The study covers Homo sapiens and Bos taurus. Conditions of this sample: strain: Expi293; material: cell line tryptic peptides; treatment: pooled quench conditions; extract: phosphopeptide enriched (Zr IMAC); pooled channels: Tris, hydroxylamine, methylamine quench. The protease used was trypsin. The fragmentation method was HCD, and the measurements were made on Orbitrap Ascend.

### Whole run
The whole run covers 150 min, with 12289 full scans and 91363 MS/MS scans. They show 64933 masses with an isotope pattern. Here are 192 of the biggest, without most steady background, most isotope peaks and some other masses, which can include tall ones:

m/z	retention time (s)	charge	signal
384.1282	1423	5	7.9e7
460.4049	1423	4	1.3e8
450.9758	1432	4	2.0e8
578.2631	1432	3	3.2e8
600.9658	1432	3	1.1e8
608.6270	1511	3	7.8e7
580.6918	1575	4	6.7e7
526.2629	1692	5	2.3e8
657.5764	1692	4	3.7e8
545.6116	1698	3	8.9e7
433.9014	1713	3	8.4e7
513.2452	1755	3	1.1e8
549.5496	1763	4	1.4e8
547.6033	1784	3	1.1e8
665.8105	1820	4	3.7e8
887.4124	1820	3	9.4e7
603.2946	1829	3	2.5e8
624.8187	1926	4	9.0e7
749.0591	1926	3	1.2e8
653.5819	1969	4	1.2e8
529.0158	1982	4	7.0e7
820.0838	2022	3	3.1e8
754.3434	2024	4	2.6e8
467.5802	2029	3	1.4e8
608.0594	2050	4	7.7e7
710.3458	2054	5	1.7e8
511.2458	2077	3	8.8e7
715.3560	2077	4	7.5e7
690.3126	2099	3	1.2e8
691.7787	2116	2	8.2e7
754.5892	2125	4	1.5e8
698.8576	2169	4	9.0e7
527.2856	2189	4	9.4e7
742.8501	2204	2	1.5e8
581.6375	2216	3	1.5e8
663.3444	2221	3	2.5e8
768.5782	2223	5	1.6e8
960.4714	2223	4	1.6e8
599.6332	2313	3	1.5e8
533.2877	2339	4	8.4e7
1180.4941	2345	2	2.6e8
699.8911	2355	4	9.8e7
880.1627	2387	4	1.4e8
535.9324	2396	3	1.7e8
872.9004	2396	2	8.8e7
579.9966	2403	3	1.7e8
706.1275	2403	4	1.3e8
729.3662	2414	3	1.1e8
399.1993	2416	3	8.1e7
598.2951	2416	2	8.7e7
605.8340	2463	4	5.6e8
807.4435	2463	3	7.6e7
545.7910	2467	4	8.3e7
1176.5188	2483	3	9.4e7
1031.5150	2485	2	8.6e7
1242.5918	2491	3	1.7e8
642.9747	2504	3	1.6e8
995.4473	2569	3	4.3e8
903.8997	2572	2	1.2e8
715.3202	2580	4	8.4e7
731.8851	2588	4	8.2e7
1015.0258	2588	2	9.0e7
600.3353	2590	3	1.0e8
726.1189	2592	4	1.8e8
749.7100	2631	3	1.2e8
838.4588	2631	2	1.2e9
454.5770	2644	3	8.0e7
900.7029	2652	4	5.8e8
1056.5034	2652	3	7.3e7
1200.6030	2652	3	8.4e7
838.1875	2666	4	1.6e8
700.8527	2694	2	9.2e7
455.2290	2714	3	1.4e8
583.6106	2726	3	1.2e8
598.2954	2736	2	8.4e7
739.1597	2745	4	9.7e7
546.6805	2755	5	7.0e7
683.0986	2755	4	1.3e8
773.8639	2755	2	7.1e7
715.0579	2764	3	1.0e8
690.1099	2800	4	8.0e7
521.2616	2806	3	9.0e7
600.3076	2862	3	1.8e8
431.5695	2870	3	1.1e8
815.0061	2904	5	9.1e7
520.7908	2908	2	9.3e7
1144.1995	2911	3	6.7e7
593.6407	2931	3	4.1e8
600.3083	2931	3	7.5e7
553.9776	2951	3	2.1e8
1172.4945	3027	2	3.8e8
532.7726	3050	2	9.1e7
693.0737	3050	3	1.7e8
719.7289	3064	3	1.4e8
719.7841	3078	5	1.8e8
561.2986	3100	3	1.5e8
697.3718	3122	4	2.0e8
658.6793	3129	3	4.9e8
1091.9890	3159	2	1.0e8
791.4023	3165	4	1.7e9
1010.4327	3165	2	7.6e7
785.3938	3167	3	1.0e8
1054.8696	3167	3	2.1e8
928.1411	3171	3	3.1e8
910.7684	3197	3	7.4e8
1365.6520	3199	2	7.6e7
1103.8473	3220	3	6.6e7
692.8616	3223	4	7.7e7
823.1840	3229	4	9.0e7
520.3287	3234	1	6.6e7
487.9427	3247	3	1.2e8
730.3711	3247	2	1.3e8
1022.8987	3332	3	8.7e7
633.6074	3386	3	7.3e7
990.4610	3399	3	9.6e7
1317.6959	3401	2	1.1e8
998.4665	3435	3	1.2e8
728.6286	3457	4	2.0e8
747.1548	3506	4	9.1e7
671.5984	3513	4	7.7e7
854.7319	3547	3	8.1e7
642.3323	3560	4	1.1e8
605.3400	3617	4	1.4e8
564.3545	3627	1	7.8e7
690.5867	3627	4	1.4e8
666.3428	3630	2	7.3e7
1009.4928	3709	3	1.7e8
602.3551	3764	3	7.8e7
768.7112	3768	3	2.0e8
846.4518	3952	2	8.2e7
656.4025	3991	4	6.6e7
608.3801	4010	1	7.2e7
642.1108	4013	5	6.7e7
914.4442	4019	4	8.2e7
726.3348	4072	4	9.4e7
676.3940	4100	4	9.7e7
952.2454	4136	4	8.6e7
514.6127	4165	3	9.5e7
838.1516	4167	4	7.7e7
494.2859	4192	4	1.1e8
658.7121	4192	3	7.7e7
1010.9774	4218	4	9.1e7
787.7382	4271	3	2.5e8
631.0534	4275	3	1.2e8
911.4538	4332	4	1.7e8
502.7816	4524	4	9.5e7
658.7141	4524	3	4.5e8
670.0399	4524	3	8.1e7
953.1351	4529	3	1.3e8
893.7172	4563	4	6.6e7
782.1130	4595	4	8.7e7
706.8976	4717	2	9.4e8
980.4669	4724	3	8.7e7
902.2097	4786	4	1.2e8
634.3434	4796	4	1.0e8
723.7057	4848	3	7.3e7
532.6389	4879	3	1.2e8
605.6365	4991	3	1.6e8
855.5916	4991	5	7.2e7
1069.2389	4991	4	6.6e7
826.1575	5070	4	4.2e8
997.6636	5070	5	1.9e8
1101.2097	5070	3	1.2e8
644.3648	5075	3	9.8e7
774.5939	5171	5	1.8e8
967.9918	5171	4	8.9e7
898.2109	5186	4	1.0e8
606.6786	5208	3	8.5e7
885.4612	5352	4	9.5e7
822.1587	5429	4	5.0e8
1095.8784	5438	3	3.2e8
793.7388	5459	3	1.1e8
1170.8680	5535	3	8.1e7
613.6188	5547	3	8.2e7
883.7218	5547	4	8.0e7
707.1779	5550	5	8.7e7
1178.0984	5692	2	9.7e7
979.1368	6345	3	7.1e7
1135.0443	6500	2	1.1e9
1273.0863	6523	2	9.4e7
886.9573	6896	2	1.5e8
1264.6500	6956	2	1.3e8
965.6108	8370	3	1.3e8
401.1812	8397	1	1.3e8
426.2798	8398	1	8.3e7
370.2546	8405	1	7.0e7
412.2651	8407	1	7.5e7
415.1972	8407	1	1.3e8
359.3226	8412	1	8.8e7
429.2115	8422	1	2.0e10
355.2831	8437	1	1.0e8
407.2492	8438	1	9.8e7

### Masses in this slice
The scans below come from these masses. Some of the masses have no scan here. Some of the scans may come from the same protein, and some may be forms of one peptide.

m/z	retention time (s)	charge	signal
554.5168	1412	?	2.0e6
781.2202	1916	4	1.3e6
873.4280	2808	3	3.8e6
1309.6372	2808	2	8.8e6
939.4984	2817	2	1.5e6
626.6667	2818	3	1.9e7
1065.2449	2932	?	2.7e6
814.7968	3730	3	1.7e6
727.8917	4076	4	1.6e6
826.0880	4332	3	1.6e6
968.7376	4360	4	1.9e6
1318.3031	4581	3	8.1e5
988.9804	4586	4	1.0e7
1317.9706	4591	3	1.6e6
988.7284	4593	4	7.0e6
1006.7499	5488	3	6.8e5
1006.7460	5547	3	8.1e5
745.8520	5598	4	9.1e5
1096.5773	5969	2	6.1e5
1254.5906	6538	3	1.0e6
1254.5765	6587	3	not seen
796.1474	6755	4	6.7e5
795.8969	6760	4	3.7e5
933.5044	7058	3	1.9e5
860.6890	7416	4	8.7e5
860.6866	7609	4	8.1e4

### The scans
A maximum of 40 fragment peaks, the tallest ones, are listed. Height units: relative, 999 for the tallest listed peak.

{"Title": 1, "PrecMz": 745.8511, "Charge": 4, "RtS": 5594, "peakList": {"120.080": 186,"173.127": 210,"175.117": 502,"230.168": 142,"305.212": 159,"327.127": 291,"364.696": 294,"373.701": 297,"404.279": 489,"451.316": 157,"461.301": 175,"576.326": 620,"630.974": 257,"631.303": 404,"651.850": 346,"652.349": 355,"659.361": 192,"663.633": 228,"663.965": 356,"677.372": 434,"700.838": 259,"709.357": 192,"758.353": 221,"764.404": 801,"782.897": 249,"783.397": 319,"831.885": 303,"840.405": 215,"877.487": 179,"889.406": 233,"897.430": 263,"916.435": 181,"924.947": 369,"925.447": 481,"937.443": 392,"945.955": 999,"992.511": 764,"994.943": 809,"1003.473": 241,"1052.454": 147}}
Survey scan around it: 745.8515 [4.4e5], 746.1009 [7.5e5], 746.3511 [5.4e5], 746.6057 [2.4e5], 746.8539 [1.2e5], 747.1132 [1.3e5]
Leading candidate: [TMTpro]-VGDTSLDPNDFDFTVTGRGSPS[Phospho]RR
Conf.: tentative
Alternative assignments: [TMTpro]-VGDTSLDPNDFDFTVTGRGS[Phospho]PSRR [tentative]
The site of the modification is ambiguous.
From: Methyl-CpG-binding protein 2 (MECP2, P51608)
Fragment annotation for the leading candidate: 945.955 is y17-H3PO4++ | 994.943 is y17++ | 764.404 is b5+ | 992.511 is b7+ | 576.326 is b3+ | 175.117 is y1+ | 404.279 is b1+ | 677.372 is b4+ | 663.965 is y17+++ M+1 | 652.349 is y12-H3PO4++ M+1 | 651.850 is y12-H3PO4++ | 783.397 is y14-H3PO4++ M+1 | 831.885 is y14++ | 327.127 is int. DPN | 897.430 is y16-H3PO4++ | 700.838 is y12++ | 782.897 is y14-H3PO4++ | 1003.473 is y18-H3PO4++ | 663.633 is y17+++ | 758.353 is y13++ | 840.405 is y15-H3PO4++ | 709.357 is y13-H3PO4++ | 659.361 is b4-H2O+ | 120.080 is imm. F | 877.487 is b6+ | 461.301 is b2+ | 305.212 is intact tag | 1052.454 is y18++

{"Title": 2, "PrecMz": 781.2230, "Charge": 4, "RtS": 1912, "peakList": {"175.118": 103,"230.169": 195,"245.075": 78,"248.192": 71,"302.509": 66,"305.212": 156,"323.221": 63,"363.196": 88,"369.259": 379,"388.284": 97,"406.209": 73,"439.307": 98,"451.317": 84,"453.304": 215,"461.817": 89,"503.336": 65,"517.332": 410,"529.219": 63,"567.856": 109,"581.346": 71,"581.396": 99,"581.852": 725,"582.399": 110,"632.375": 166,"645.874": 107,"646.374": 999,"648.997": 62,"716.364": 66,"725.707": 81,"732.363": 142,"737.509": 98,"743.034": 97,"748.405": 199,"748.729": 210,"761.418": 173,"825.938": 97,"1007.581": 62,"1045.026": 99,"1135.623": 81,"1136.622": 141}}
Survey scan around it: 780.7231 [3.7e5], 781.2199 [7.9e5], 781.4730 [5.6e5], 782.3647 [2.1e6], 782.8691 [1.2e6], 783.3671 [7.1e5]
Leading candidate: unknown

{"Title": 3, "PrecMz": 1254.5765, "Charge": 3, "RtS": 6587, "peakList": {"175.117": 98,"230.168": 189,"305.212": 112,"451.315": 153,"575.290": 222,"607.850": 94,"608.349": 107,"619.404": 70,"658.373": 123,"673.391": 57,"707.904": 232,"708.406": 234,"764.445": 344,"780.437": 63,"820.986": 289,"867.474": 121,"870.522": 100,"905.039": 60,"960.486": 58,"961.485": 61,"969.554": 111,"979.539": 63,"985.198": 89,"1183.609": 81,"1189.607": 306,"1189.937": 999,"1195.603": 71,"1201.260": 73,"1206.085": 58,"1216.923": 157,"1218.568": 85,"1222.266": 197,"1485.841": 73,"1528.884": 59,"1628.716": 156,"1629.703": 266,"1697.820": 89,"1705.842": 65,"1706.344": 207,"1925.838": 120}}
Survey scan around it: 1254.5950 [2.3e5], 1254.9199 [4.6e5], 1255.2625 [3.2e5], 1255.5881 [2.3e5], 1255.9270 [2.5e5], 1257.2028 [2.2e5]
Leading candidate: [TMTpro]-TFNK[TMTpro]DTVIIVS[Phospho]EPS[Phospho]EDEESQGLPTMAR
Conf.: fairly confident
Alternative assignments: none in contention
From: SWI/SNF-related matrix-associated actin-dependent regulator of chromatin subfamily A containing DEAD/H box 1 (SMARCAD1, Q9H4L7)
Fragment annotation: 764.445 is b8++ | 820.986 is b9++ | 708.406 is b7++ M+1 | 707.904 is b7++ | 575.290 is y5+ | 1628.716 is y15-H3PO4+ | 658.373 is b6++ | 305.212 is intact tag | 969.554 is b12-H3PO4++ | 608.349 is b5++ M+1 | 870.522 is b10++ | 175.117 is y1+ | 607.850 is b5++ | 1218.568 is y11+ | 961.485 is y9+ M+1 | 905.039 is b11-H3PO4++ | 1206.085 is b15-H2O++ | 960.486 is y9+

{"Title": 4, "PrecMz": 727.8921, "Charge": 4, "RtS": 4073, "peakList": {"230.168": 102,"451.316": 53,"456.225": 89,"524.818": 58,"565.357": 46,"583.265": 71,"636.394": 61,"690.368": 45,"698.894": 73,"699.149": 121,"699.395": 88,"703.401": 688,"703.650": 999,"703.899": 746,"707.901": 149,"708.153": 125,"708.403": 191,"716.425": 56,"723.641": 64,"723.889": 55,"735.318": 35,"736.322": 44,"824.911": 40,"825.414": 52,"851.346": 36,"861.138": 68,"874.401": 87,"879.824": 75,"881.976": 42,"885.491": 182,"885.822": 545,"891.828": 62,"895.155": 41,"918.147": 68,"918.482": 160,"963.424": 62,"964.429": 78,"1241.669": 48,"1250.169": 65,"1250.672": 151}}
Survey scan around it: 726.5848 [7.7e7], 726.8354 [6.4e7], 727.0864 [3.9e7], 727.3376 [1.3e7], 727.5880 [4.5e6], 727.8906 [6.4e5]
Leading candidate: [TMTpro]-K[TMTpro]NQS[Phospho]SEDILRDAQVANK[TMTpro]
Conf.: fairly confident
Alternative assignments: none in contention
From: Apoptosis-stimulating of p53 protein 2 (TP53BP2, Q13625)
Fragment annotation: 703.650 is prec-H3PO4++++ M+1 | 703.899 is prec-H3PO4++++ M+2 | 703.401 is prec-H3PO4++++ | 723.641 is prec-NH3++++ | 636.394 is y3+ | 524.818 is b4-H3PO4++ | 716.425 is y10++ | 723.889 is prec-NH3++++ M+1 | 451.316 is y1+ | 565.357 is y2+ | 690.368 is b7-H3PO4++ | 881.976 is y13++

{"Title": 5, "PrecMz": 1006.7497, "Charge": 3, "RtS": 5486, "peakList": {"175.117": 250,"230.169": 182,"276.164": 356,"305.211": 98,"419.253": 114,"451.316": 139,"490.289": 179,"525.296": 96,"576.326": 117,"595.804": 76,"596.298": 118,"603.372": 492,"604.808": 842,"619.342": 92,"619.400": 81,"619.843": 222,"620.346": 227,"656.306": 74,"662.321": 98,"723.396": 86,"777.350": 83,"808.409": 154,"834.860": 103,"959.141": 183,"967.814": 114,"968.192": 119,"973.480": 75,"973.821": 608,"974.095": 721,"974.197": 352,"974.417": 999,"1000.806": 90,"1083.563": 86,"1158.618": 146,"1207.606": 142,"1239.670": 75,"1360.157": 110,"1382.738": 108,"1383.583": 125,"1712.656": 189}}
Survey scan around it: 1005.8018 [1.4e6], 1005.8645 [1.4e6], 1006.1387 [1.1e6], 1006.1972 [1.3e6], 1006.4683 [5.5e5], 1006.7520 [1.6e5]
Leading candidate: [TMTpro]-GVDFES[Phospho]SEDDDDDPFMNTSSLRR
Conf.: leaning
Alternative assignments: [TMTpro]-GVDFESS[Phospho]EDDDDDPFMNTSSLRR [doubtful]
The site of the modification is ambiguous.
From: Double-strand break repair protein MRE11 (MRE11, P49959)
Fragment annotation for the leading candidate: 604.808 is y10++ | 974.095 is prec-H3PO4+++ | 175.117 is y1+ | 1712.656 is b13-H3PO4+ | 596.298 is y10-NH3++ | 576.326 is b3+ | 834.860 is y14++ | 305.211 is intact tag | 662.321 is y11++ | 723.396 is b4+ | 777.350 is y13++ | 595.804 is y10-H2O++

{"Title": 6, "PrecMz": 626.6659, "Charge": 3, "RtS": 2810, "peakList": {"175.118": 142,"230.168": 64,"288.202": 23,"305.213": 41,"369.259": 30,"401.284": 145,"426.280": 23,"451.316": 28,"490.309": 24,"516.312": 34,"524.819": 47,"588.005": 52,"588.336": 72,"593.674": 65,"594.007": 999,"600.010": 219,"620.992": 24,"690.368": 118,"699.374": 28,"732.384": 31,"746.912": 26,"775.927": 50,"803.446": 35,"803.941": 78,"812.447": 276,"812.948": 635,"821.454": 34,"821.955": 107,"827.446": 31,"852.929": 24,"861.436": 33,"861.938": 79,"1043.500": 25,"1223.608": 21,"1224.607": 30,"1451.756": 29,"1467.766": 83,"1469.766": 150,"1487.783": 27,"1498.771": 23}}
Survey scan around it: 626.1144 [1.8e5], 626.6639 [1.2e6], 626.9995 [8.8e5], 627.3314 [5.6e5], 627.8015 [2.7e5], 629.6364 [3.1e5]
Leading candidate: [TMTpro]-K[TMTpro]NQS[Phospho]SEDILR
Conf.: confident
Alternative assignments: none in contention
From: Apoptosis-stimulating of p53 protein 2 (TP53BP2, Q13625)
Fragment annotation: 594.007 is prec-H3PO4+++ | 401.284 is y3+ | 175.118 is y1+ | 690.368 is b7-H3PO4++ | 524.819 is b4-H3PO4++ | 305.213 is intact tag | 803.446 is b9-H3PO4++ | 516.312 is y4+ | 732.384 is y6+ | 369.259 is b1++ | 746.912 is b8-H3PO4++ | 1043.500 is y9-H3PO4+ | 620.992 is prec-NH3+++ | 490.309 is b3++ | 426.280 is b2++ | 288.202 is y2+

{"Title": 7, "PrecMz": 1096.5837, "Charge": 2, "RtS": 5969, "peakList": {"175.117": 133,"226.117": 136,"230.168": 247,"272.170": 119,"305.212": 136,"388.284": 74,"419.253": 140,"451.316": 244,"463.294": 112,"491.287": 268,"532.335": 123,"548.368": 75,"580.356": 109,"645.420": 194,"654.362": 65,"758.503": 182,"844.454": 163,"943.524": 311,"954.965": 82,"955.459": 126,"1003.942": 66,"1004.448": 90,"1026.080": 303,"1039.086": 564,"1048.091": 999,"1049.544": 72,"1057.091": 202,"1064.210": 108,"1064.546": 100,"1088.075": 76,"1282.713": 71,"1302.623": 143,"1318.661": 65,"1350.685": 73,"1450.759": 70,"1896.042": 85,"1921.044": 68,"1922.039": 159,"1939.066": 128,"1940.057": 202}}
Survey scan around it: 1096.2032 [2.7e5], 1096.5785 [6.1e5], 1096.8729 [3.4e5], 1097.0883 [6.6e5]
Leading candidate: [TMTpro]-NLLLS[Phospho]TSEEQIEK[TMTpro]
Conf.: tentative
Alternative assignments: [TMTpro]-NLLLSTS[Phospho]EEQIEK[TMTpro] [doubtful]; [TMTpro]-NLLLST[Phospho]SEEQIEK[TMTpro] [doubtful]
The site of the modification is ambiguous.
From: Interferon alpha/beta receptor 1 (IFNAR1, P17181)
Fragment annotation for the leading candidate: 451.316 is y1+ | 645.420 is b3+ | 758.503 is b4+ | 419.253 is b1+ | 305.212 is intact tag | 532.335 is b2+ | 580.356 is y2+ | 1088.075 is prec-NH3++

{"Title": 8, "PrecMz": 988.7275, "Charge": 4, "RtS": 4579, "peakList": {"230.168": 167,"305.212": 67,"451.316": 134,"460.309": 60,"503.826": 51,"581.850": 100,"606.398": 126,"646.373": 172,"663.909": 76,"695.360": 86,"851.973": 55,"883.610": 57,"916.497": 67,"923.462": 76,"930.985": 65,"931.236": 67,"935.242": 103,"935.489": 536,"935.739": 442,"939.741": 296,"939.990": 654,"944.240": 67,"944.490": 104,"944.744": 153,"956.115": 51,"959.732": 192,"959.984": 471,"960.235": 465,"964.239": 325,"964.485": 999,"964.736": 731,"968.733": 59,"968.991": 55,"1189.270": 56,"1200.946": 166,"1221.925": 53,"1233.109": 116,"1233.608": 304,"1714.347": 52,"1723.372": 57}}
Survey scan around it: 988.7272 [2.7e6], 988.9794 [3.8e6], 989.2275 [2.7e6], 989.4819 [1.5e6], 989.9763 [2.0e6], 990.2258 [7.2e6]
Leading candidate: [TMTpro]-K[TMTpro]LS[Phospho]SSS[Phospho]EPYEEDEFNDDQSIK[TMTpro]K[TMTpro]
Conf.: tentative
Alternative assignments: [TMTpro]-K[TMTpro]LS[Phospho]SS[Phospho]SEPYEEDEFNDDQSIK[TMTpro]K[TMTpro] [doubtful]; [TMTpro]-K[TMTpro]LSS[Phospho]SS[Phospho]EPYEEDEFNDDQSIK[TMTpro]K[TMTpro] [doubtful]; [TMTpro]-K[TMTpro]LSS[Phospho]S[Phospho]SEPYEEDEFNDDQSIK[TMTpro]K[TMTpro] [doubtful]
The site of the modification is ambiguous.
From: SWI/SNF-related matrix-associated actin-dependent regulator of chromatin subfamily A containing DEAD/H box 1 (SMARCAD1, Q9H4L7)
Fragment annotation for the leading candidate: 964.485 is prec-H3PO4++++ M+1 | 964.736 is prec-H3PO4++++ M+2 | 964.239 is prec-H3PO4++++ | 1233.608 is y15++ M+1 | 451.316 is y1+ | 606.398 is y5++ | 1233.109 is y15++ | 695.360 is b7-H3PO4++ | 663.909 is y6++ | 305.212 is intact tag | 916.497 is y10++ | 460.309 is b3-H3PO4++ | 883.610 is y2+ | 851.973 is y9++ | 503.826 is b4-H3PO4++

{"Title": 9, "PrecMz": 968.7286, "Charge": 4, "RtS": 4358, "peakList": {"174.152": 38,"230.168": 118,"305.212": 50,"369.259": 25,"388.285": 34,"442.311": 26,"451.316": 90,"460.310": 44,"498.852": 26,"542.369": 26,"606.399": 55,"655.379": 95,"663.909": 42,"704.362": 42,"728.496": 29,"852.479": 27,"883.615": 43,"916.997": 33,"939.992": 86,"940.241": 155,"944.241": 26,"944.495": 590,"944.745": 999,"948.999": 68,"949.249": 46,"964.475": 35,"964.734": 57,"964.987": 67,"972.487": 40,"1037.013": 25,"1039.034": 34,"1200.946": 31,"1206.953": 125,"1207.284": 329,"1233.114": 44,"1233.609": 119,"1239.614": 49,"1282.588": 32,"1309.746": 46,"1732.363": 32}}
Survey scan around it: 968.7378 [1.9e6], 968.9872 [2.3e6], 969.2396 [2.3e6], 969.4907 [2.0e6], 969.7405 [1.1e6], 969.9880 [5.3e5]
Leading candidate: [TMTpro]-K[TMTpro]LS[Phospho]SSSEPYEEDEFNDDQSIK[TMTpro]K[TMTpro]
Conf.: leaning
Alternative assignments: [TMTpro]-K[TMTpro]LSSS[Phospho]SEPYEEDEFNDDQSIK[TMTpro]K[TMTpro] [doubtful]; [TMTpro]-K[TMTpro]LSS[Phospho]SSEPYEEDEFNDDQSIK[TMTpro]K[TMTpro] [doubtful]
The site of the modification is ambiguous.
From: SWI/SNF-related matrix-associated actin-dependent regulator of chromatin subfamily A containing DEAD/H box 1 (SMARCAD1, Q9H4L7)
Fragment annotation for the leading candidate: 1233.609 is y15++ M+1 | 655.379 is b7-H3PO4++ | 451.316 is y1+ | 964.987 is prec-NH3++++ M+2 | 964.734 is prec-NH3++++ M+1 | 606.399 is y5++ | 305.212 is intact tag | 1309.746 is b7-H3PO4+ | 1233.114 is y15++ | 460.310 is b3-H3PO4++ | 883.615 is y2+ | 704.362 is b7++ | 663.909 is y6++ | 964.475 is prec-NH3++++ | 498.852 is y3++ | 944.241 is prec-H3PO4++++ | 442.311 is y2++ | 542.369 is y4++ | 369.259 is b1++

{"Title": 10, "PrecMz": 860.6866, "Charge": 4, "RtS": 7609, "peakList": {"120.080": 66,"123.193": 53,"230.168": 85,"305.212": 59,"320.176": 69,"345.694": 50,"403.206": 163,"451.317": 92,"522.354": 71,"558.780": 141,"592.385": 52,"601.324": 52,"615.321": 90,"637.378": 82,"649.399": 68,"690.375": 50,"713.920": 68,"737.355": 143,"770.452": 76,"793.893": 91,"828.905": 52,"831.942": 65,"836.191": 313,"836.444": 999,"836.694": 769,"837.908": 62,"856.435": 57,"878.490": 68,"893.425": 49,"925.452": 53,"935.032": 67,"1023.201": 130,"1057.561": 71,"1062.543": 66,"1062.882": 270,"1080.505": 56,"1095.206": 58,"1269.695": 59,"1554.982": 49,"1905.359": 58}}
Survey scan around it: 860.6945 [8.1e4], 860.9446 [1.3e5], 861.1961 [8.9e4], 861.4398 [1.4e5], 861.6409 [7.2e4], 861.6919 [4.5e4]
Leading candidate: [TMTpro]-RNDDIS[Phospho]ELEDLSELEDLK[TMTpro]DAK[TMTpro]
Conf.: confident
Alternative assignments: none in contention
From: SWI/SNF-related matrix-associated actin-dependent regulator of chromatin subfamily A containing DEAD/H box 1 (SMARCAD1, Q9H4L7)
Fragment annotation: 836.444 is prec-H3PO4++++ M+1 | 836.694 is prec-H3PO4++++ M+2 | 836.191 is prec-H3PO4++++ | 403.206 is b4++ | 737.355 is b10-H3PO4++ | 558.780 is b7-H3PO4++ | 451.317 is y1+ | 793.893 is b11-H3PO4++ | 615.321 is b8-H3PO4++ | 637.378 is y3+ | 770.452 is y8++ | 522.354 is y2+ | 649.399 is y6++ | 878.490 is y10++ | 713.920 is y7++ | 935.032 is y11++ | 305.212 is intact tag | 856.435 is prec-NH3++++ | 1080.505 is b16-H3PO4++ | 345.694 is b3++ | 690.375 is b3+

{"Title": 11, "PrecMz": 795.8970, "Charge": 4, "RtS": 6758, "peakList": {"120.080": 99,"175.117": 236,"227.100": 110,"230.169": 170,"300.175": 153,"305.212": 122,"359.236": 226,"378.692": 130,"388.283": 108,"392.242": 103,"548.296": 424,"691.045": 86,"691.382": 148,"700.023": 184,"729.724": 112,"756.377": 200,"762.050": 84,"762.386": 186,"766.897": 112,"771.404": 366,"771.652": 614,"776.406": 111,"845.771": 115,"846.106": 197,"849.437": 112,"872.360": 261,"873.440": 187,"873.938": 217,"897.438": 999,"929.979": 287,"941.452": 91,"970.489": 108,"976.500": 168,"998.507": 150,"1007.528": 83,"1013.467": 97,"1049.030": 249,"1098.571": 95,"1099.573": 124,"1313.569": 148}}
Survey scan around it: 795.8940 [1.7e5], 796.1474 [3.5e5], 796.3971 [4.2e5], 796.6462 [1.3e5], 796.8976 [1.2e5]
Leading candidate: [TMTpro]-SSS[Phospho]PELVTHLK[TMTpro]WDDPYYDIAR
Conf.: leaning
Alternative assignments: [TMTpro]-SS[Phospho]SPELVTHLK[TMTpro]WDDPYYDIAR [doubtful]
The site of the modification is ambiguous.
From: Rho GTPase-activating protein 1 (ARHGAP1, Q07960)
Fragment annotation for the leading candidate: 897.438 is y7+ | 771.652 is prec-H3PO4++++ M+1 | 548.296 is b3-H3PO4+ | 771.404 is prec-H3PO4++++ | 929.979 is y12++ | 872.360 is b5+ | 1049.030 is y14++ | 175.117 is y1+ | 359.236 is y3+ | 873.938 is y11++ M+1 | 846.106 is y18+++ M+1 | 873.440 is y11++ | 762.386 is b14+++ M+1 | 998.507 is y13++ | 1313.569 is y10+ | 305.212 is intact tag | 845.771 is y18+++ | 849.437 is int. K[TMTpro]WDD | 227.100 is int. PE | 392.242 is b1+ | 1098.571 is y15++ | 941.452 is b18+++ | 762.050 is b14+++

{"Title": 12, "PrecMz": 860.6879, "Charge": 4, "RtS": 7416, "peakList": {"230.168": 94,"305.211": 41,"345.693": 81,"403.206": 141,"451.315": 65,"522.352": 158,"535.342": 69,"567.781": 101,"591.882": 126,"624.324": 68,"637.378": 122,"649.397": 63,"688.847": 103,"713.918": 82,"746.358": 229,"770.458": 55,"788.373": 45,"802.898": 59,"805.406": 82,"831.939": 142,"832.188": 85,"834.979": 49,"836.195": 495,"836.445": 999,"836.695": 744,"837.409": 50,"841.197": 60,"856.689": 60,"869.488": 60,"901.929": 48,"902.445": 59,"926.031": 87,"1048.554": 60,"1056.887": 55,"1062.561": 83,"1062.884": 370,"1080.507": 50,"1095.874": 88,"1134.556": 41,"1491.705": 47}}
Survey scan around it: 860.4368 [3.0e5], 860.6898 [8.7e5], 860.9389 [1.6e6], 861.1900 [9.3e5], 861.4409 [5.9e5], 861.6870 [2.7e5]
Same precursor as scan 10, but 3 min earlier. A modification may sit on another residue here, which would move the fragments between the two sites. Recurring here: scan 10's b3++, b4++, y1+, y2+, y3+, y6++, y7++ and y8++.
Leading candidate: [TMTpro]-RNDDISELEDLS[Phospho]ELEDLK[TMTpro]DAK[TMTpro]
Conf.: confident
Alternative assignments: none in contention
From: SWI/SNF-related matrix-associated actin-dependent regulator of chromatin subfamily A containing DEAD/H box 1 (SMARCAD1, Q9H4L7)
Fragment annotation: 836.445 is prec-H3PO4++++ M+1 | 836.695 is prec-H3PO4++++ M+2 | 836.195 is prec-H3PO4++++ | 746.358 is b10++ | 522.352 is y2+ | 403.206 is b4++ | 591.882 is y5++ | 637.378 is y3+ | 688.847 is b9++ | 567.781 is b7++ | 926.031 is y11-H3PO4++ | 713.918 is y7++ | 805.406 is b4+ | 345.693 is b3++ | 535.342 is y4++ | 624.324 is b8++ | 451.315 is y1+ | 649.397 is y6++ | 869.488 is y10-H3PO4++ | 802.898 is b11++ | 770.458 is y8++ | 1080.507 is b16-H3PO4++ | 837.409 is b12-H3PO4++ | 834.979 is y9++ | 901.929 is b13-H3PO4++ | 1491.705 is b10+ | 788.373 is b4-NH3+ | 1134.556 is b7+ | 305.211 is intact tag

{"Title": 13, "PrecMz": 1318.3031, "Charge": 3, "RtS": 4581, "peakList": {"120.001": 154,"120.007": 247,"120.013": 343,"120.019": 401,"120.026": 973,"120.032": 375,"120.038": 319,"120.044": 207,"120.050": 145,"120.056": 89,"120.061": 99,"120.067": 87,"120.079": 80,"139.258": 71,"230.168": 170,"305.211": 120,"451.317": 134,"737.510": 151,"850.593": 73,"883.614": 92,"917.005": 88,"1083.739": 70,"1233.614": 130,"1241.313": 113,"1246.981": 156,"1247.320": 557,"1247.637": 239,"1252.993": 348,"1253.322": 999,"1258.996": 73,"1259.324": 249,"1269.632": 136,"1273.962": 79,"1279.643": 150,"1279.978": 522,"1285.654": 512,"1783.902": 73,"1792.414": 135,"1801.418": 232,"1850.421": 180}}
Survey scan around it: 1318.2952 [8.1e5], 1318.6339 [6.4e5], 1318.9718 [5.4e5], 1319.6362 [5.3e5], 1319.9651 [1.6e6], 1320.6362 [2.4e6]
Leading candidate: [TMTpro]-K[TMTpro]LS[Phospho]S[Phospho]SSEPYEEDEFNDDQSIK[TMTpro]K[TMTpro] with an M+1 precursor
Conf.: doubtful
Alternative assignments: [TMTpro]-K[TMTpro]LS[Phospho]SSS[Phospho]EPYEEDEFNDDQSIK[TMTpro]K[TMTpro] with an M+1 precursor [doubtful]; [TMTpro]-K[TMTpro]LSS[Phospho]SS[Phospho]EPYEEDEFNDDQSIK[TMTpro]K[TMTpro] with an M+1 precursor [doubtful]; [TMTpro]-K[TMTpro]LS[Phospho]SS[Phospho]SEPYEEDEFNDDQSIK[TMTpro]K[TMTpro] with an M+1 precursor [doubtful]
The site of the modification is ambiguous.
From: SWI/SNF-related matrix-associated actin-dependent regulator of chromatin subfamily A containing DEAD/H box 1 (SMARCAD1, Q9H4L7), if the peptide is right
Fragment annotation for the leading candidate: 737.510 is b1+ | 451.317 is y1+ | 305.211 is intact tag | 883.614 is y2+ | 120.079 is imm. F | 850.593 is b2+ | 1083.739 is y4+

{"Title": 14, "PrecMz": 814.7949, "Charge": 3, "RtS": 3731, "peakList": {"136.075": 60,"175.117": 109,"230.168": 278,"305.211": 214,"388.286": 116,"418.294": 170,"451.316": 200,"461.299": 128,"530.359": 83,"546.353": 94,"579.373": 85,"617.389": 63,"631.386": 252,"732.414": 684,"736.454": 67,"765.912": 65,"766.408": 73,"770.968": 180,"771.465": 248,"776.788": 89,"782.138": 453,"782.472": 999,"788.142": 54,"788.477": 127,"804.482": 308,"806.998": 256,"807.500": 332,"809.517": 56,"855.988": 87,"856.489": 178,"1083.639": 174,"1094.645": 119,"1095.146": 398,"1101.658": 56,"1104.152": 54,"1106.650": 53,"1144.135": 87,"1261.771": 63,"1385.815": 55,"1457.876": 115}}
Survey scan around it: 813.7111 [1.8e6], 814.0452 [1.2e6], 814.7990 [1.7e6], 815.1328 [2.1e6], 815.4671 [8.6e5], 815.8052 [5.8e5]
Leading candidate: [TMTpro]-LQADPK[TMTpro]PIS[Phospho]PQQK[TMTpro]
Conf.: confident
Alternative assignments: none in contention
From: Protein cordon-bleu (COBL, O75128)
Fragment annotation: 782.472 is prec-H3PO4+++ M+1 | 732.414 is b4+ | 782.138 is prec-H3PO4+++ | 807.500 is y9-H3PO4++ M+1 | 804.482 is y4+ | 806.998 is y9-H3PO4++ | 631.386 is b6++ | 771.465 is b9-H3PO4++ M+1 | 305.211 is intact tag | 451.316 is y1+ | 770.968 is b9-H3PO4++ | 1083.639 is y7-H3PO4+ | 418.294 is b1+ | 546.353 is b2+ | 855.988 is y9++ | 579.373 is y2+ | 530.359 is int. PK[TMTpro] | 736.454 is b8++ | 1261.771 is b6+ | 617.389 is b3+

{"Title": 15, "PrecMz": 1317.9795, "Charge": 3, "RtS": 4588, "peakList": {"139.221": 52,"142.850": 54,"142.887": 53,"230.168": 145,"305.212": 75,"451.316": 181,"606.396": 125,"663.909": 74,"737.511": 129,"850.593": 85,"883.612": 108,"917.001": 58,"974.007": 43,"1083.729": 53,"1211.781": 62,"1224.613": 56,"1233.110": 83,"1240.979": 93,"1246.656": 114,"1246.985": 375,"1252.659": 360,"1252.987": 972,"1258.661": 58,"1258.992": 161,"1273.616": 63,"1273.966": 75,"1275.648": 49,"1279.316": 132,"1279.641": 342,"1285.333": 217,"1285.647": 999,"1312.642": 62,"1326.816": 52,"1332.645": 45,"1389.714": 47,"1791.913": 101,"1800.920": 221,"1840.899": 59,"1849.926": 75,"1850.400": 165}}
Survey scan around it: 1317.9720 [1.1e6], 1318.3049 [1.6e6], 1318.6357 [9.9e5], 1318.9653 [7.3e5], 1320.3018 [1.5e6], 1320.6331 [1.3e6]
Leading candidate: [TMTpro]-K[TMTpro]LS[Phospho]S[Phospho]SSEPYEEDEFNDDQSIK[TMTpro]K[TMTpro]
Conf.: doubtful
Alternative assignments: [TMTpro]-K[TMTpro]LS[Phospho]SSS[Phospho]EPYEEDEFNDDQSIK[TMTpro]K[TMTpro] [doubtful]; [TMTpro]-K[TMTpro]LSS[Phospho]SS[Phospho]EPYEEDEFNDDQSIK[TMTpro]K[TMTpro] [doubtful]; [TMTpro]-K[TMTpro]LS[Phospho]SS[Phospho]SEPYEEDEFNDDQSIK[TMTpro]K[TMTpro] [doubtful]
The site of the modification is ambiguous.
From: SWI/SNF-related matrix-associated actin-dependent regulator of chromatin subfamily A containing DEAD/H box 1 (SMARCAD1, Q9H4L7), if the peptide is right
Fragment annotation for the leading candidate: 451.316 is y1+ | 737.511 is b1+ | 606.396 is y5++ | 883.612 is y2+ | 850.593 is b2+ | 1233.110 is y15++ | 305.212 is intact tag | 663.909 is y6++ | 1211.781 is y5+ | 1083.729 is y4+ | 1326.816 is y6+ | 1389.714 is b7-H3PO4+ | 974.007 is y11++

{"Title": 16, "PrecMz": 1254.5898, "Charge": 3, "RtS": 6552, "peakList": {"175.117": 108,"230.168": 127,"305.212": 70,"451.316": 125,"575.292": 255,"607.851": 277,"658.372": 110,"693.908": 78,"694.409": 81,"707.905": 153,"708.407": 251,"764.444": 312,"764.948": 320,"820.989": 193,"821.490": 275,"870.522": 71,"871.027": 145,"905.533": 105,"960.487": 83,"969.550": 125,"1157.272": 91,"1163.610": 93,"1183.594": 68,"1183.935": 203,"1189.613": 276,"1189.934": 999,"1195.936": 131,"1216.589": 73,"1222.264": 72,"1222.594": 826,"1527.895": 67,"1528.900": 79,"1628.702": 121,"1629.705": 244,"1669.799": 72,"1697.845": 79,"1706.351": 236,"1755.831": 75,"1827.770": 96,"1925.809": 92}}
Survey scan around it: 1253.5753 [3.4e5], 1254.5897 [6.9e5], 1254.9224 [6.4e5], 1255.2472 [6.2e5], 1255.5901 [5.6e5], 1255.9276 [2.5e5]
Same precursor as scan 3. Shared peaks include that scan's b6++, b7++, b8++, b9++, b10++, y1+, y5+ and y9+.
Leading candidate: [TMTpro]-TFNK[TMTpro]DTVIIVS[Phospho]EPS[Phospho]EDEESQGLPTMAR
Conf.: leaning
Alternative assignments: [TMTpro]-TFNK[TMTpro]DTVIIVS[Phospho]EPSEDEES[Phospho]QGLPTMAR [doubtful]
The site of the modification is ambiguous.
From: SWI/SNF-related matrix-associated actin-dependent regulator of chromatin subfamily A containing DEAD/H box 1 (SMARCAD1, Q9H4L7)
Fragment annotation for the leading candidate: 764.948 is b8++ M+1 | 764.444 is b8++ | 607.851 is b5++ | 821.490 is b9++ M+1 | 575.292 is y5+ | 708.407 is b7++ M+1 | 820.989 is b9++ | 707.905 is b7++ | 871.027 is b10++ M+1 | 969.550 is b12-H3PO4++ | 1628.702 is y15-H3PO4+ | 658.372 is b6++ | 175.117 is y1+ | 960.487 is y9+ | 694.409 is int. FNK[TMTpro] | 1528.900 is b8+ M+1 | 870.522 is b10++ | 305.212 is intact tag | 1527.895 is b8+

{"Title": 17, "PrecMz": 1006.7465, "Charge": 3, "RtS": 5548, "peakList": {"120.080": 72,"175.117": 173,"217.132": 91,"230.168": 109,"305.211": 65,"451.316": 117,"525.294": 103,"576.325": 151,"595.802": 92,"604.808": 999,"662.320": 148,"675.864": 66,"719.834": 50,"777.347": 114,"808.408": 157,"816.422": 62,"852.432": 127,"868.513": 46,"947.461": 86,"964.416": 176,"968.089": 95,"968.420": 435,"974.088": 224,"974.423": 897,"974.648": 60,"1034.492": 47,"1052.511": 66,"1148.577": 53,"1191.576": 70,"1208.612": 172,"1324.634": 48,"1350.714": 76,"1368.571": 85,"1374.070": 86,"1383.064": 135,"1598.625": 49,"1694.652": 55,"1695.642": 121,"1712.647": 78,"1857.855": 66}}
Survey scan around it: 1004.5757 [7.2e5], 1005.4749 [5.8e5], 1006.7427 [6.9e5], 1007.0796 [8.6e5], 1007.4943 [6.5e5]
Leading candidate: [TMTpro]-GVDFES[Phospho]SEDDDDDPFMNTSSLRR
Conf.: tentative
Alternative assignments: [TMTpro]-GVDFESS[Phospho]EDDDDDPFMNTSSLRR [tentative]
The site of the modification is ambiguous.
From: Double-strand break repair protein MRE11 (MRE11, P49959)
Fragment annotation for the leading candidate: 604.808 is y10++ | 974.088 is prec-H3PO4+++ | 175.117 is y1+ | 1208.612 is y10+ | 576.325 is b3+ | 662.320 is y11++ | 852.432 is b5+ | 777.347 is y13++ | 595.802 is y10-H2O++ | 947.461 is y8-NH3+ | 1712.647 is b13-H3PO4+ | 120.080 is imm. F | 1191.576 is y10-NH3+ | 305.211 is intact tag | 816.422 is y7-NH3+ | 719.834 is y12++

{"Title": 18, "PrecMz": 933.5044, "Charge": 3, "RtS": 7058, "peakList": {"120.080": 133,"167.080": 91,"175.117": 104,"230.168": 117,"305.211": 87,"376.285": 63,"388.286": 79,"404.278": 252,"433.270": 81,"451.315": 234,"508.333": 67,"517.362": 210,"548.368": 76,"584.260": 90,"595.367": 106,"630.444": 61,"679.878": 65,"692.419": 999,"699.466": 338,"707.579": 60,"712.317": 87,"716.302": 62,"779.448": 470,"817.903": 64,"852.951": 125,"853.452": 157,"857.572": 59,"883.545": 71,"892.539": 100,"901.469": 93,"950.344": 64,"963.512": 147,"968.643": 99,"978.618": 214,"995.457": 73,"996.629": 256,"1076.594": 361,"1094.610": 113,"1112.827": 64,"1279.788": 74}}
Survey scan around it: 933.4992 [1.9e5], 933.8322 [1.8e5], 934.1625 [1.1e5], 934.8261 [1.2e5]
Leading candidate: [TMTpro]-VLLS[Phospho]PSIPSVGQDQTLSPGSK[TMTpro]
Conf.: confident
Alternative assignments: none in contention
From: Apoptosis-stimulating of p53 protein 2 (TP53BP2, Q13625)
Fragment annotation: 692.419 is y4+ | 779.448 is y5+ | 1076.594 is b7-H2O+ | 699.466 is b4-H3PO4+ | 996.629 is b7-H3PO4+ | 404.278 is b1+ | 451.315 is y1+ | 517.362 is b2+ | 853.452 is y14++ M+1 | 963.512 is b6-H2O+ | 852.951 is y14++ | 1094.610 is b7+ | 595.367 is y3+ | 892.539 is y6+ | 584.260 is int. PSVGQD | 305.211 is intact tag | 1279.788 is b10-H3PO4+ | 883.545 is b6-H3PO4+ | 376.285 is a1+ | 630.444 is b3+

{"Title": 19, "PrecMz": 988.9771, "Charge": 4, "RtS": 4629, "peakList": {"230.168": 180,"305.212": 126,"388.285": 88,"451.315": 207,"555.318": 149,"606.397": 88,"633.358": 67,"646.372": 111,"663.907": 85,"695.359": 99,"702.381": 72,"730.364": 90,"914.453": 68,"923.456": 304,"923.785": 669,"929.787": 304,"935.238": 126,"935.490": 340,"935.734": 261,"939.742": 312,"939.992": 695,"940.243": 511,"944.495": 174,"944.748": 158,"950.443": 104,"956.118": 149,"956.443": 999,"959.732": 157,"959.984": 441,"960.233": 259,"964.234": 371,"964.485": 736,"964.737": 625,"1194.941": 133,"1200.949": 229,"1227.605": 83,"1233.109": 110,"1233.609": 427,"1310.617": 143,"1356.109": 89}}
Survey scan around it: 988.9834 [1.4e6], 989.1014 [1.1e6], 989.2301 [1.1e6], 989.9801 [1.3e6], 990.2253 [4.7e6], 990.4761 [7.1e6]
Leading candidate: [TMTpro]-K[TMTpro]LSS[Phospho]S[Phospho]SEPYEEDEFN[Deamidated]DDQSIK[TMTpro]K[TMTpro]
Conf.: doubtful
Alternative assignments: [TMTpro]-K[TMTpro]LS[Phospho]SS[Phospho]SEPYEEDEFNDDQSIK[TMTpro]K[TMTpro] with an M+1 precursor [doubtful]; [TMTpro]-K[TMTpro]LSS[Phospho]S[Phospho]SEPYEEDEFNDDQSIK[TMTpro]K[TMTpro] with an M+1 precursor [doubtful]; [TMTpro]-K[TMTpro]LS[Phospho]S[Phospho]SSEPYEEDEFNDDQSIK[TMTpro]K[TMTpro] with an M+1 precursor [doubtful]
From: SWI/SNF-related matrix-associated actin-dependent regulator of chromatin subfamily A containing DEAD/H box 1 (SMARCAD1, Q9H4L7), if the peptide is right
Fragment annotation for the leading candidate: 964.485 is prec-H3PO4++++ | 964.737 is prec-H3PO4++++ M+1 | 1233.609 is y15++ | 451.315 is y1+ | 305.212 is intact tag | 950.443 is y18+++ | 695.359 is b7-H3PO4++ | 606.397 is y5++ | 663.907 is y6++

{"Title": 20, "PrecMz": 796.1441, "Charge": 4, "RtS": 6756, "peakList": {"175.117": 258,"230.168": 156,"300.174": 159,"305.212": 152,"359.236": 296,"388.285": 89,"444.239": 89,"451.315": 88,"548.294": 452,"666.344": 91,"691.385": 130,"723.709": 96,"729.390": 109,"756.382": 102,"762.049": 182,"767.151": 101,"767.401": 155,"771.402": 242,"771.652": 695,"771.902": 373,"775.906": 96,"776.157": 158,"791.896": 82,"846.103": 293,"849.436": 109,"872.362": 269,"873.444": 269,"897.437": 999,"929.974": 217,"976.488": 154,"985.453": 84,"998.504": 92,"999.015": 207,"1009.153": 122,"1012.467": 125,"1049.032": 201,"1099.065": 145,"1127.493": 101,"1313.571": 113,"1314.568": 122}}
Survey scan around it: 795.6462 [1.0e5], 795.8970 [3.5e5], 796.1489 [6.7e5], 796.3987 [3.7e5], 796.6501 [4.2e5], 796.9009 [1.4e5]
Leading candidate: [TMTpro]-SSS[Phospho]PELVTHLK[TMTpro]WDDPYYDIAR with an M+1 precursor
Conf.: leaning
Alternative assignments: [TMTpro]-SS[Phospho]SPELVTHLK[TMTpro]WDDPYYDIAR with an M+1 precursor [doubtful]; [TMTpro]-S[Phospho]SSPELVTHLK[TMTpro]WDDPYYDIAR with an M+1 precursor [doubtful]
The site of the modification is ambiguous.
From: Rho GTPase-activating protein 1 (ARHGAP1, Q07960)
Fragment annotation for the leading candidate: 897.437 is y7+ | 771.652 is prec-H3PO4++++ M+1 | 548.294 is b3-H3PO4+ | 771.902 is prec-H3PO4++++ M+2 | 359.236 is y3+ | 872.362 is b5+ | 873.444 is y11++ | 175.117 is y1+ | 771.402 is prec-H3PO4++++ | 929.974 is y12++ | 1049.032 is y14++ | 762.049 is b14+++ | 305.212 is intact tag | 1012.467 is y8+ | 1314.568 is y10+ M+1 | 1313.571 is y10+ | 849.436 is int. K[TMTpro]WDD | 1127.493 is y9+ | 723.709 is b13+++ | 998.504 is y13++ | 985.453 is b6+

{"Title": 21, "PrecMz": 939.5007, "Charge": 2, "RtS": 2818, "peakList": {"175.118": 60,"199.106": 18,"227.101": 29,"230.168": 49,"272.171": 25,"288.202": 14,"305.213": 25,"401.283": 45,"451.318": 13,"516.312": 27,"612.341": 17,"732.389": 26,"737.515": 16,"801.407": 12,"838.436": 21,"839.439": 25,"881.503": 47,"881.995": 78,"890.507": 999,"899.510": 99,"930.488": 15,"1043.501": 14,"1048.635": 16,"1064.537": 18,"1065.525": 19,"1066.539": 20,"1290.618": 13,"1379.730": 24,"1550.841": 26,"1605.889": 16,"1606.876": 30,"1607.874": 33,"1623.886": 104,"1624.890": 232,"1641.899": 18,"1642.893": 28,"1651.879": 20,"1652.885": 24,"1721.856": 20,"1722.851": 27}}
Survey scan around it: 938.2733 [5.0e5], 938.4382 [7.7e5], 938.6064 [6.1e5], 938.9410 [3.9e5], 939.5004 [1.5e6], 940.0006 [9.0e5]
Same neutral mass as scan 6, in a different charge state and at about the same time. The peaks in common include that scan's y1+, y2+, y3+, y4+ and y6+.
Leading candidate: [TMTpro]-K[TMTpro]NQS[Phospho]SEDILR
Conf.: confident
Alternative assignments: none in contention
From: Apoptosis-stimulating of p53 protein 2 (TP53BP2, Q13625)
Fragment annotation: 890.507 is prec-H3PO4++ | 175.118 is y1+ | 401.283 is y3+ | 516.312 is y4+ | 732.389 is y6+ | 305.213 is intact tag | 1379.730 is b7-H3PO4+ | 1605.889 is b9-H3PO4+ | 737.515 is b1+ | 1048.635 is b4-H3PO4+ | 930.488 is prec-H2O++ | 288.202 is y2+ | 1043.501 is y9-H3PO4+ | 801.407 is y7-H3PO4+

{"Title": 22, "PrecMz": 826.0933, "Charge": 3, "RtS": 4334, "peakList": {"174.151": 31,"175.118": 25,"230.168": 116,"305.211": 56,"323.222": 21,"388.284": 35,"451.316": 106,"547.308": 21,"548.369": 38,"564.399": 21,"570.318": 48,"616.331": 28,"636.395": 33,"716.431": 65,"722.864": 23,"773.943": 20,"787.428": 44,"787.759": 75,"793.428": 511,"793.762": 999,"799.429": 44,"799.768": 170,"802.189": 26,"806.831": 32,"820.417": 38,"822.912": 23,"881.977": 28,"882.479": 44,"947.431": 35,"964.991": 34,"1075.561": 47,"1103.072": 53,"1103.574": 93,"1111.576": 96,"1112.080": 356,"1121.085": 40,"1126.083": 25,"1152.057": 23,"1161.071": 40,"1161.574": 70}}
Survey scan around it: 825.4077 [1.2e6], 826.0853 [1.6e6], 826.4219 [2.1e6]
Relative to scan 4, the neutral mass is about 432.28 Da lighter. Shared peaks include that scan's y1+, y3+, y10++ and y13++.
Leading candidate: [TMTpro]-NQS[Phospho]SEDILRDAQVANK[TMTpro]
Conf.: fairly confident
Alternative assignments: [TMTpro]-NQSS[Phospho]EDILRDAQVANK[TMTpro] [doubtful]
The site of the modification is ambiguous.
From: Apoptosis-stimulating of p53 protein 2 (TP53BP2, Q13625)
Fragment annotation for the leading candidate: 793.762 is prec-H3PO4+++ M+1 | 793.428 is prec-H3PO4+++ | 451.316 is y1+ | 716.431 is y10++ | 305.211 is intact tag | 882.479 is y13++ M+1 | 820.417 is prec-NH3+++ | 947.431 is b6-H3PO4+ | 636.395 is y3+ | 881.977 is y13++ | 616.331 is b3-H3PO4+ | 722.864 is b10-H3PO4++ | 547.308 is b2+ | 773.943 is y11++

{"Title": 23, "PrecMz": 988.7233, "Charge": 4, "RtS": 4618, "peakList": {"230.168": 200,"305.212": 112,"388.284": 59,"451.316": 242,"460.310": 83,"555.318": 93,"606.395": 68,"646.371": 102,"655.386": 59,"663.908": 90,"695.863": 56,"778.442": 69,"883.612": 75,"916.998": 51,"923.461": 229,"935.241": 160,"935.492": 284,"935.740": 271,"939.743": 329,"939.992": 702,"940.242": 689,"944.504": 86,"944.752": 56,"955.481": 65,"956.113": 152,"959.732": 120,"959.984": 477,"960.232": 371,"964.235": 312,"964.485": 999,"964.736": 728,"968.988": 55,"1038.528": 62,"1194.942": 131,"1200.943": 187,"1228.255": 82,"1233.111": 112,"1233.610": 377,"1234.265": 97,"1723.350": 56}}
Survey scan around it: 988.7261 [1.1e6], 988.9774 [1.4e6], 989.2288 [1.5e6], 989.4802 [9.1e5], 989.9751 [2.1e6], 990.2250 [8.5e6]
Leading candidate: [TMTpro]-K[TMTpro]LS[Phospho]SSS[Phospho]EPYEEDEFNDDQSIK[TMTpro]K[TMTpro]
Conf.: doubtful
Alternative assignments: [TMTpro]-K[TMTpro]LS[Phospho]SS[Phospho]SEPYEEDEFNDDQSIK[TMTpro]K[TMTpro] [doubtful]; [TMTpro]-K[TMTpro]LS[Phospho]S[Phospho]SSEPYEEDEFNDDQSIK[TMTpro]K[TMTpro] [doubtful]
The site of the modification is ambiguous.
From: SWI/SNF-related matrix-associated actin-dependent regulator of chromatin subfamily A containing DEAD/H box 1 (SMARCAD1, Q9H4L7), if the peptide is right
Fragment annotation for the leading candidate: 964.485 is prec-H3PO4++++ M+1 | 964.736 is prec-H3PO4++++ M+2 | 964.235 is prec-H3PO4++++ | 451.316 is y1+ | 1233.111 is y15++ | 305.212 is intact tag | 663.908 is y6++ | 460.310 is b3-H3PO4++ | 883.612 is y2+ | 778.442 is y8++ | 606.395 is y5++ | 1038.528 is y12++

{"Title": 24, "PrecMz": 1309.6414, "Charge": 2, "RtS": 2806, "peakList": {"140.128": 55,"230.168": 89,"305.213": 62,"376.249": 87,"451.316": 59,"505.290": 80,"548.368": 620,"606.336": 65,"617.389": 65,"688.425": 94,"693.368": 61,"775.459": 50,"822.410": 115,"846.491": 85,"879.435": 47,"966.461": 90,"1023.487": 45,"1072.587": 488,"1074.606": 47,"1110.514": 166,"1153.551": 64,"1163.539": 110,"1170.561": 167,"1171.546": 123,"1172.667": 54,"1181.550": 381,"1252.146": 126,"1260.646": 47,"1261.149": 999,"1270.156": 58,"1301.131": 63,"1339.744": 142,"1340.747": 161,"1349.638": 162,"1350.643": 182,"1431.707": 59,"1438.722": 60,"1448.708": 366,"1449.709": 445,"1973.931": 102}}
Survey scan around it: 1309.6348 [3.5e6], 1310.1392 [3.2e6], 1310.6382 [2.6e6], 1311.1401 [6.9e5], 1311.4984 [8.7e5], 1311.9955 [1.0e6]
Leading candidate: [TMTpro]-AETSEGSGSAPAVPEASAS[Phospho]PK[TMTpro]
Conf.: confident
Alternative assignments: none in contention
From: Methyl-CpG-binding protein 2 (MECP2, P51608)
Fragment annotation: 548.368 is y2+ | 1072.587 is y8-H3PO4+ | 1449.709 is b13+ M+1 | 1181.550 is b10+ | 1448.708 is b13+ | 1350.643 is b12+ M+1 | 1170.561 is y8+ | 1110.514 is b9+ | 1349.638 is b12+ | 1340.747 is y11-H3PO4+ M+1 | 1339.744 is y11-H3PO4+ | 822.410 is b5+ | 1163.539 is b10-H2O+ | 688.425 is y4-H3PO4+ | 966.461 is b7+ | 376.249 is b1+ | 846.491 is y6-H3PO4+ | 505.290 is b2+ | 617.389 is y3-H3PO4+ | 606.336 is b3+ | 1153.551 is a10+ | 1301.131 is prec-NH3++ | 305.213 is intact tag | 693.368 is b4+ | 451.316 is y1+ | 775.459 is y5-H3PO4+ | 879.435 is b6+ | 1260.646 is prec-H3PO4++ | 1023.487 is b8+

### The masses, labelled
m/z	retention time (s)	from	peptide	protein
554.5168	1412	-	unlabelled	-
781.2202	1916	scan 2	unlabelled	-
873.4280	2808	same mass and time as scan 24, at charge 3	[TMTpro]-AETSEGSGSAPAVPEASAS[Phospho]PK[TMTpro]	MECP2
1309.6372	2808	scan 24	[TMTpro]-AETSEGSGSAPAVPEASAS[Phospho]PK[TMTpro]	MECP2
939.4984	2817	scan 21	[TMTpro]-K[TMTpro]NQS[Phospho]SEDILR	TP53BP2
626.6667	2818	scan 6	[TMTpro]-K[TMTpro]NQS[Phospho]SEDILR	TP53BP2
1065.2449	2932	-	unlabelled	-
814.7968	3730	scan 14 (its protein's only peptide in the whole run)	[TMTpro]-LQADPK[TMTpro]PIS[Phospho]PQQK[TMTpro]	COBL (rests on one peptide)
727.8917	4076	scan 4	[TMTpro]-K[TMTpro]NQS[Phospho]SEDILRDAQVANK[TMTpro]	TP53BP2
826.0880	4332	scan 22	[TMTpro]-NQS[Phospho]SEDILRDAQVANK[TMTpro] (site uncertain)	TP53BP2
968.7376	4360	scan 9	[TMTpro]-K[TMTpro]LS[Phospho]SSSEPYEEDEFNDDQSIK[TMTpro]K[TMTpro] (site uncertain)	SMARCAD1
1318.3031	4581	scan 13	[TMTpro]-K[TMTpro]LS[Phospho]S[Phospho]SSEPYEEDEFNDDQSIK[TMTpro]K[TMTpro] with an M+1 precursor (only a guess)	SMARCAD1, if the peptide is right
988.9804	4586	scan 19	[TMTpro]-K[TMTpro]LSS[Phospho]S[Phospho]SEPYEEDEFN[Deamidated]DDQSIK[TMTpro]K[TMTpro] (only a guess)	SMARCAD1, if the peptide is right
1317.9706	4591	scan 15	[TMTpro]-K[TMTpro]LS[Phospho]S[Phospho]SSEPYEEDEFNDDQSIK[TMTpro]K[TMTpro] (only a guess)	SMARCAD1, if the peptide is right
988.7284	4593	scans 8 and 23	[TMTpro]-K[TMTpro]LS[Phospho]SSS[Phospho]EPYEEDEFNDDQSIK[TMTpro]K[TMTpro] (site uncertain)	SMARCAD1
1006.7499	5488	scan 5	[TMTpro]-GVDFES[Phospho]SEDDDDDPFMNTSSLRR (site uncertain)	MRE11
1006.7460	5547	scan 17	[TMTpro]-GVDFES[Phospho]SEDDDDDPFMNTSSLRR (site uncertain)	MRE11
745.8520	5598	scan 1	[TMTpro]-VGDTSLDPNDFDFTVTGRGSPS[Phospho]RR (site uncertain)	MECP2
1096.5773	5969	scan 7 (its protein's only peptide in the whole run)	[TMTpro]-NLLLS[Phospho]TSEEQIEK[TMTpro] (site uncertain)	IFNAR1 (rests on one peptide)
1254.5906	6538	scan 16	[TMTpro]-TFNK[TMTpro]DTVIIVS[Phospho]EPS[Phospho]EDEESQGLPTMAR (site uncertain)	SMARCAD1
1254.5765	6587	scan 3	[TMTpro]-TFNK[TMTpro]DTVIIVS[Phospho]EPS[Phospho]EDEESQGLPTMAR	SMARCAD1
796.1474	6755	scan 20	[TMTpro]-SSS[Phospho]PELVTHLK[TMTpro]WDDPYYDIAR with an M+1 precursor (site uncertain)	ARHGAP1
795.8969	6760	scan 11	[TMTpro]-SSS[Phospho]PELVTHLK[TMTpro]WDDPYYDIAR (site uncertain)	ARHGAP1
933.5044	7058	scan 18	[TMTpro]-VLLS[Phospho]PSIPSVGQDQTLSPGSK[TMTpro]	TP53BP2
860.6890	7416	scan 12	[TMTpro]-RNDDISELEDLS[Phospho]ELEDLK[TMTpro]DAK[TMTpro]	SMARCAD1
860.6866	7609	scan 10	[TMTpro]-RNDDIS[Phospho]ELEDLSELEDLK[TMTpro]DAK[TMTpro]	SMARCAD1

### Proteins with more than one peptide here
- Scans 1 and 24: 2 peptides of Methyl-CpG-binding protein 2 (MECP2, P51608). These scans cover residues 62-82 and 145-168 of its 486 residues.
- Scans 3, 8, 9, 10, 12 and 16: 3 peptides of SWI/SNF-related matrix-associated actin-dependent regulator of chromatin subfamily A containing DEAD/H box 1 (SMARCAD1, Q9H4L7). These scans cover residues 114-161 and 209-230 of its 1026 residues. Scans 13, 15, 19 and 23 may belong here too.
- Scans 4, 6, 18, 21 and 22: 4 peptides of Apoptosis-stimulating of p53 protein 2 (TP53BP2, Q13625). These scans cover residues 477-493 and 553-573 of its 1128 residues.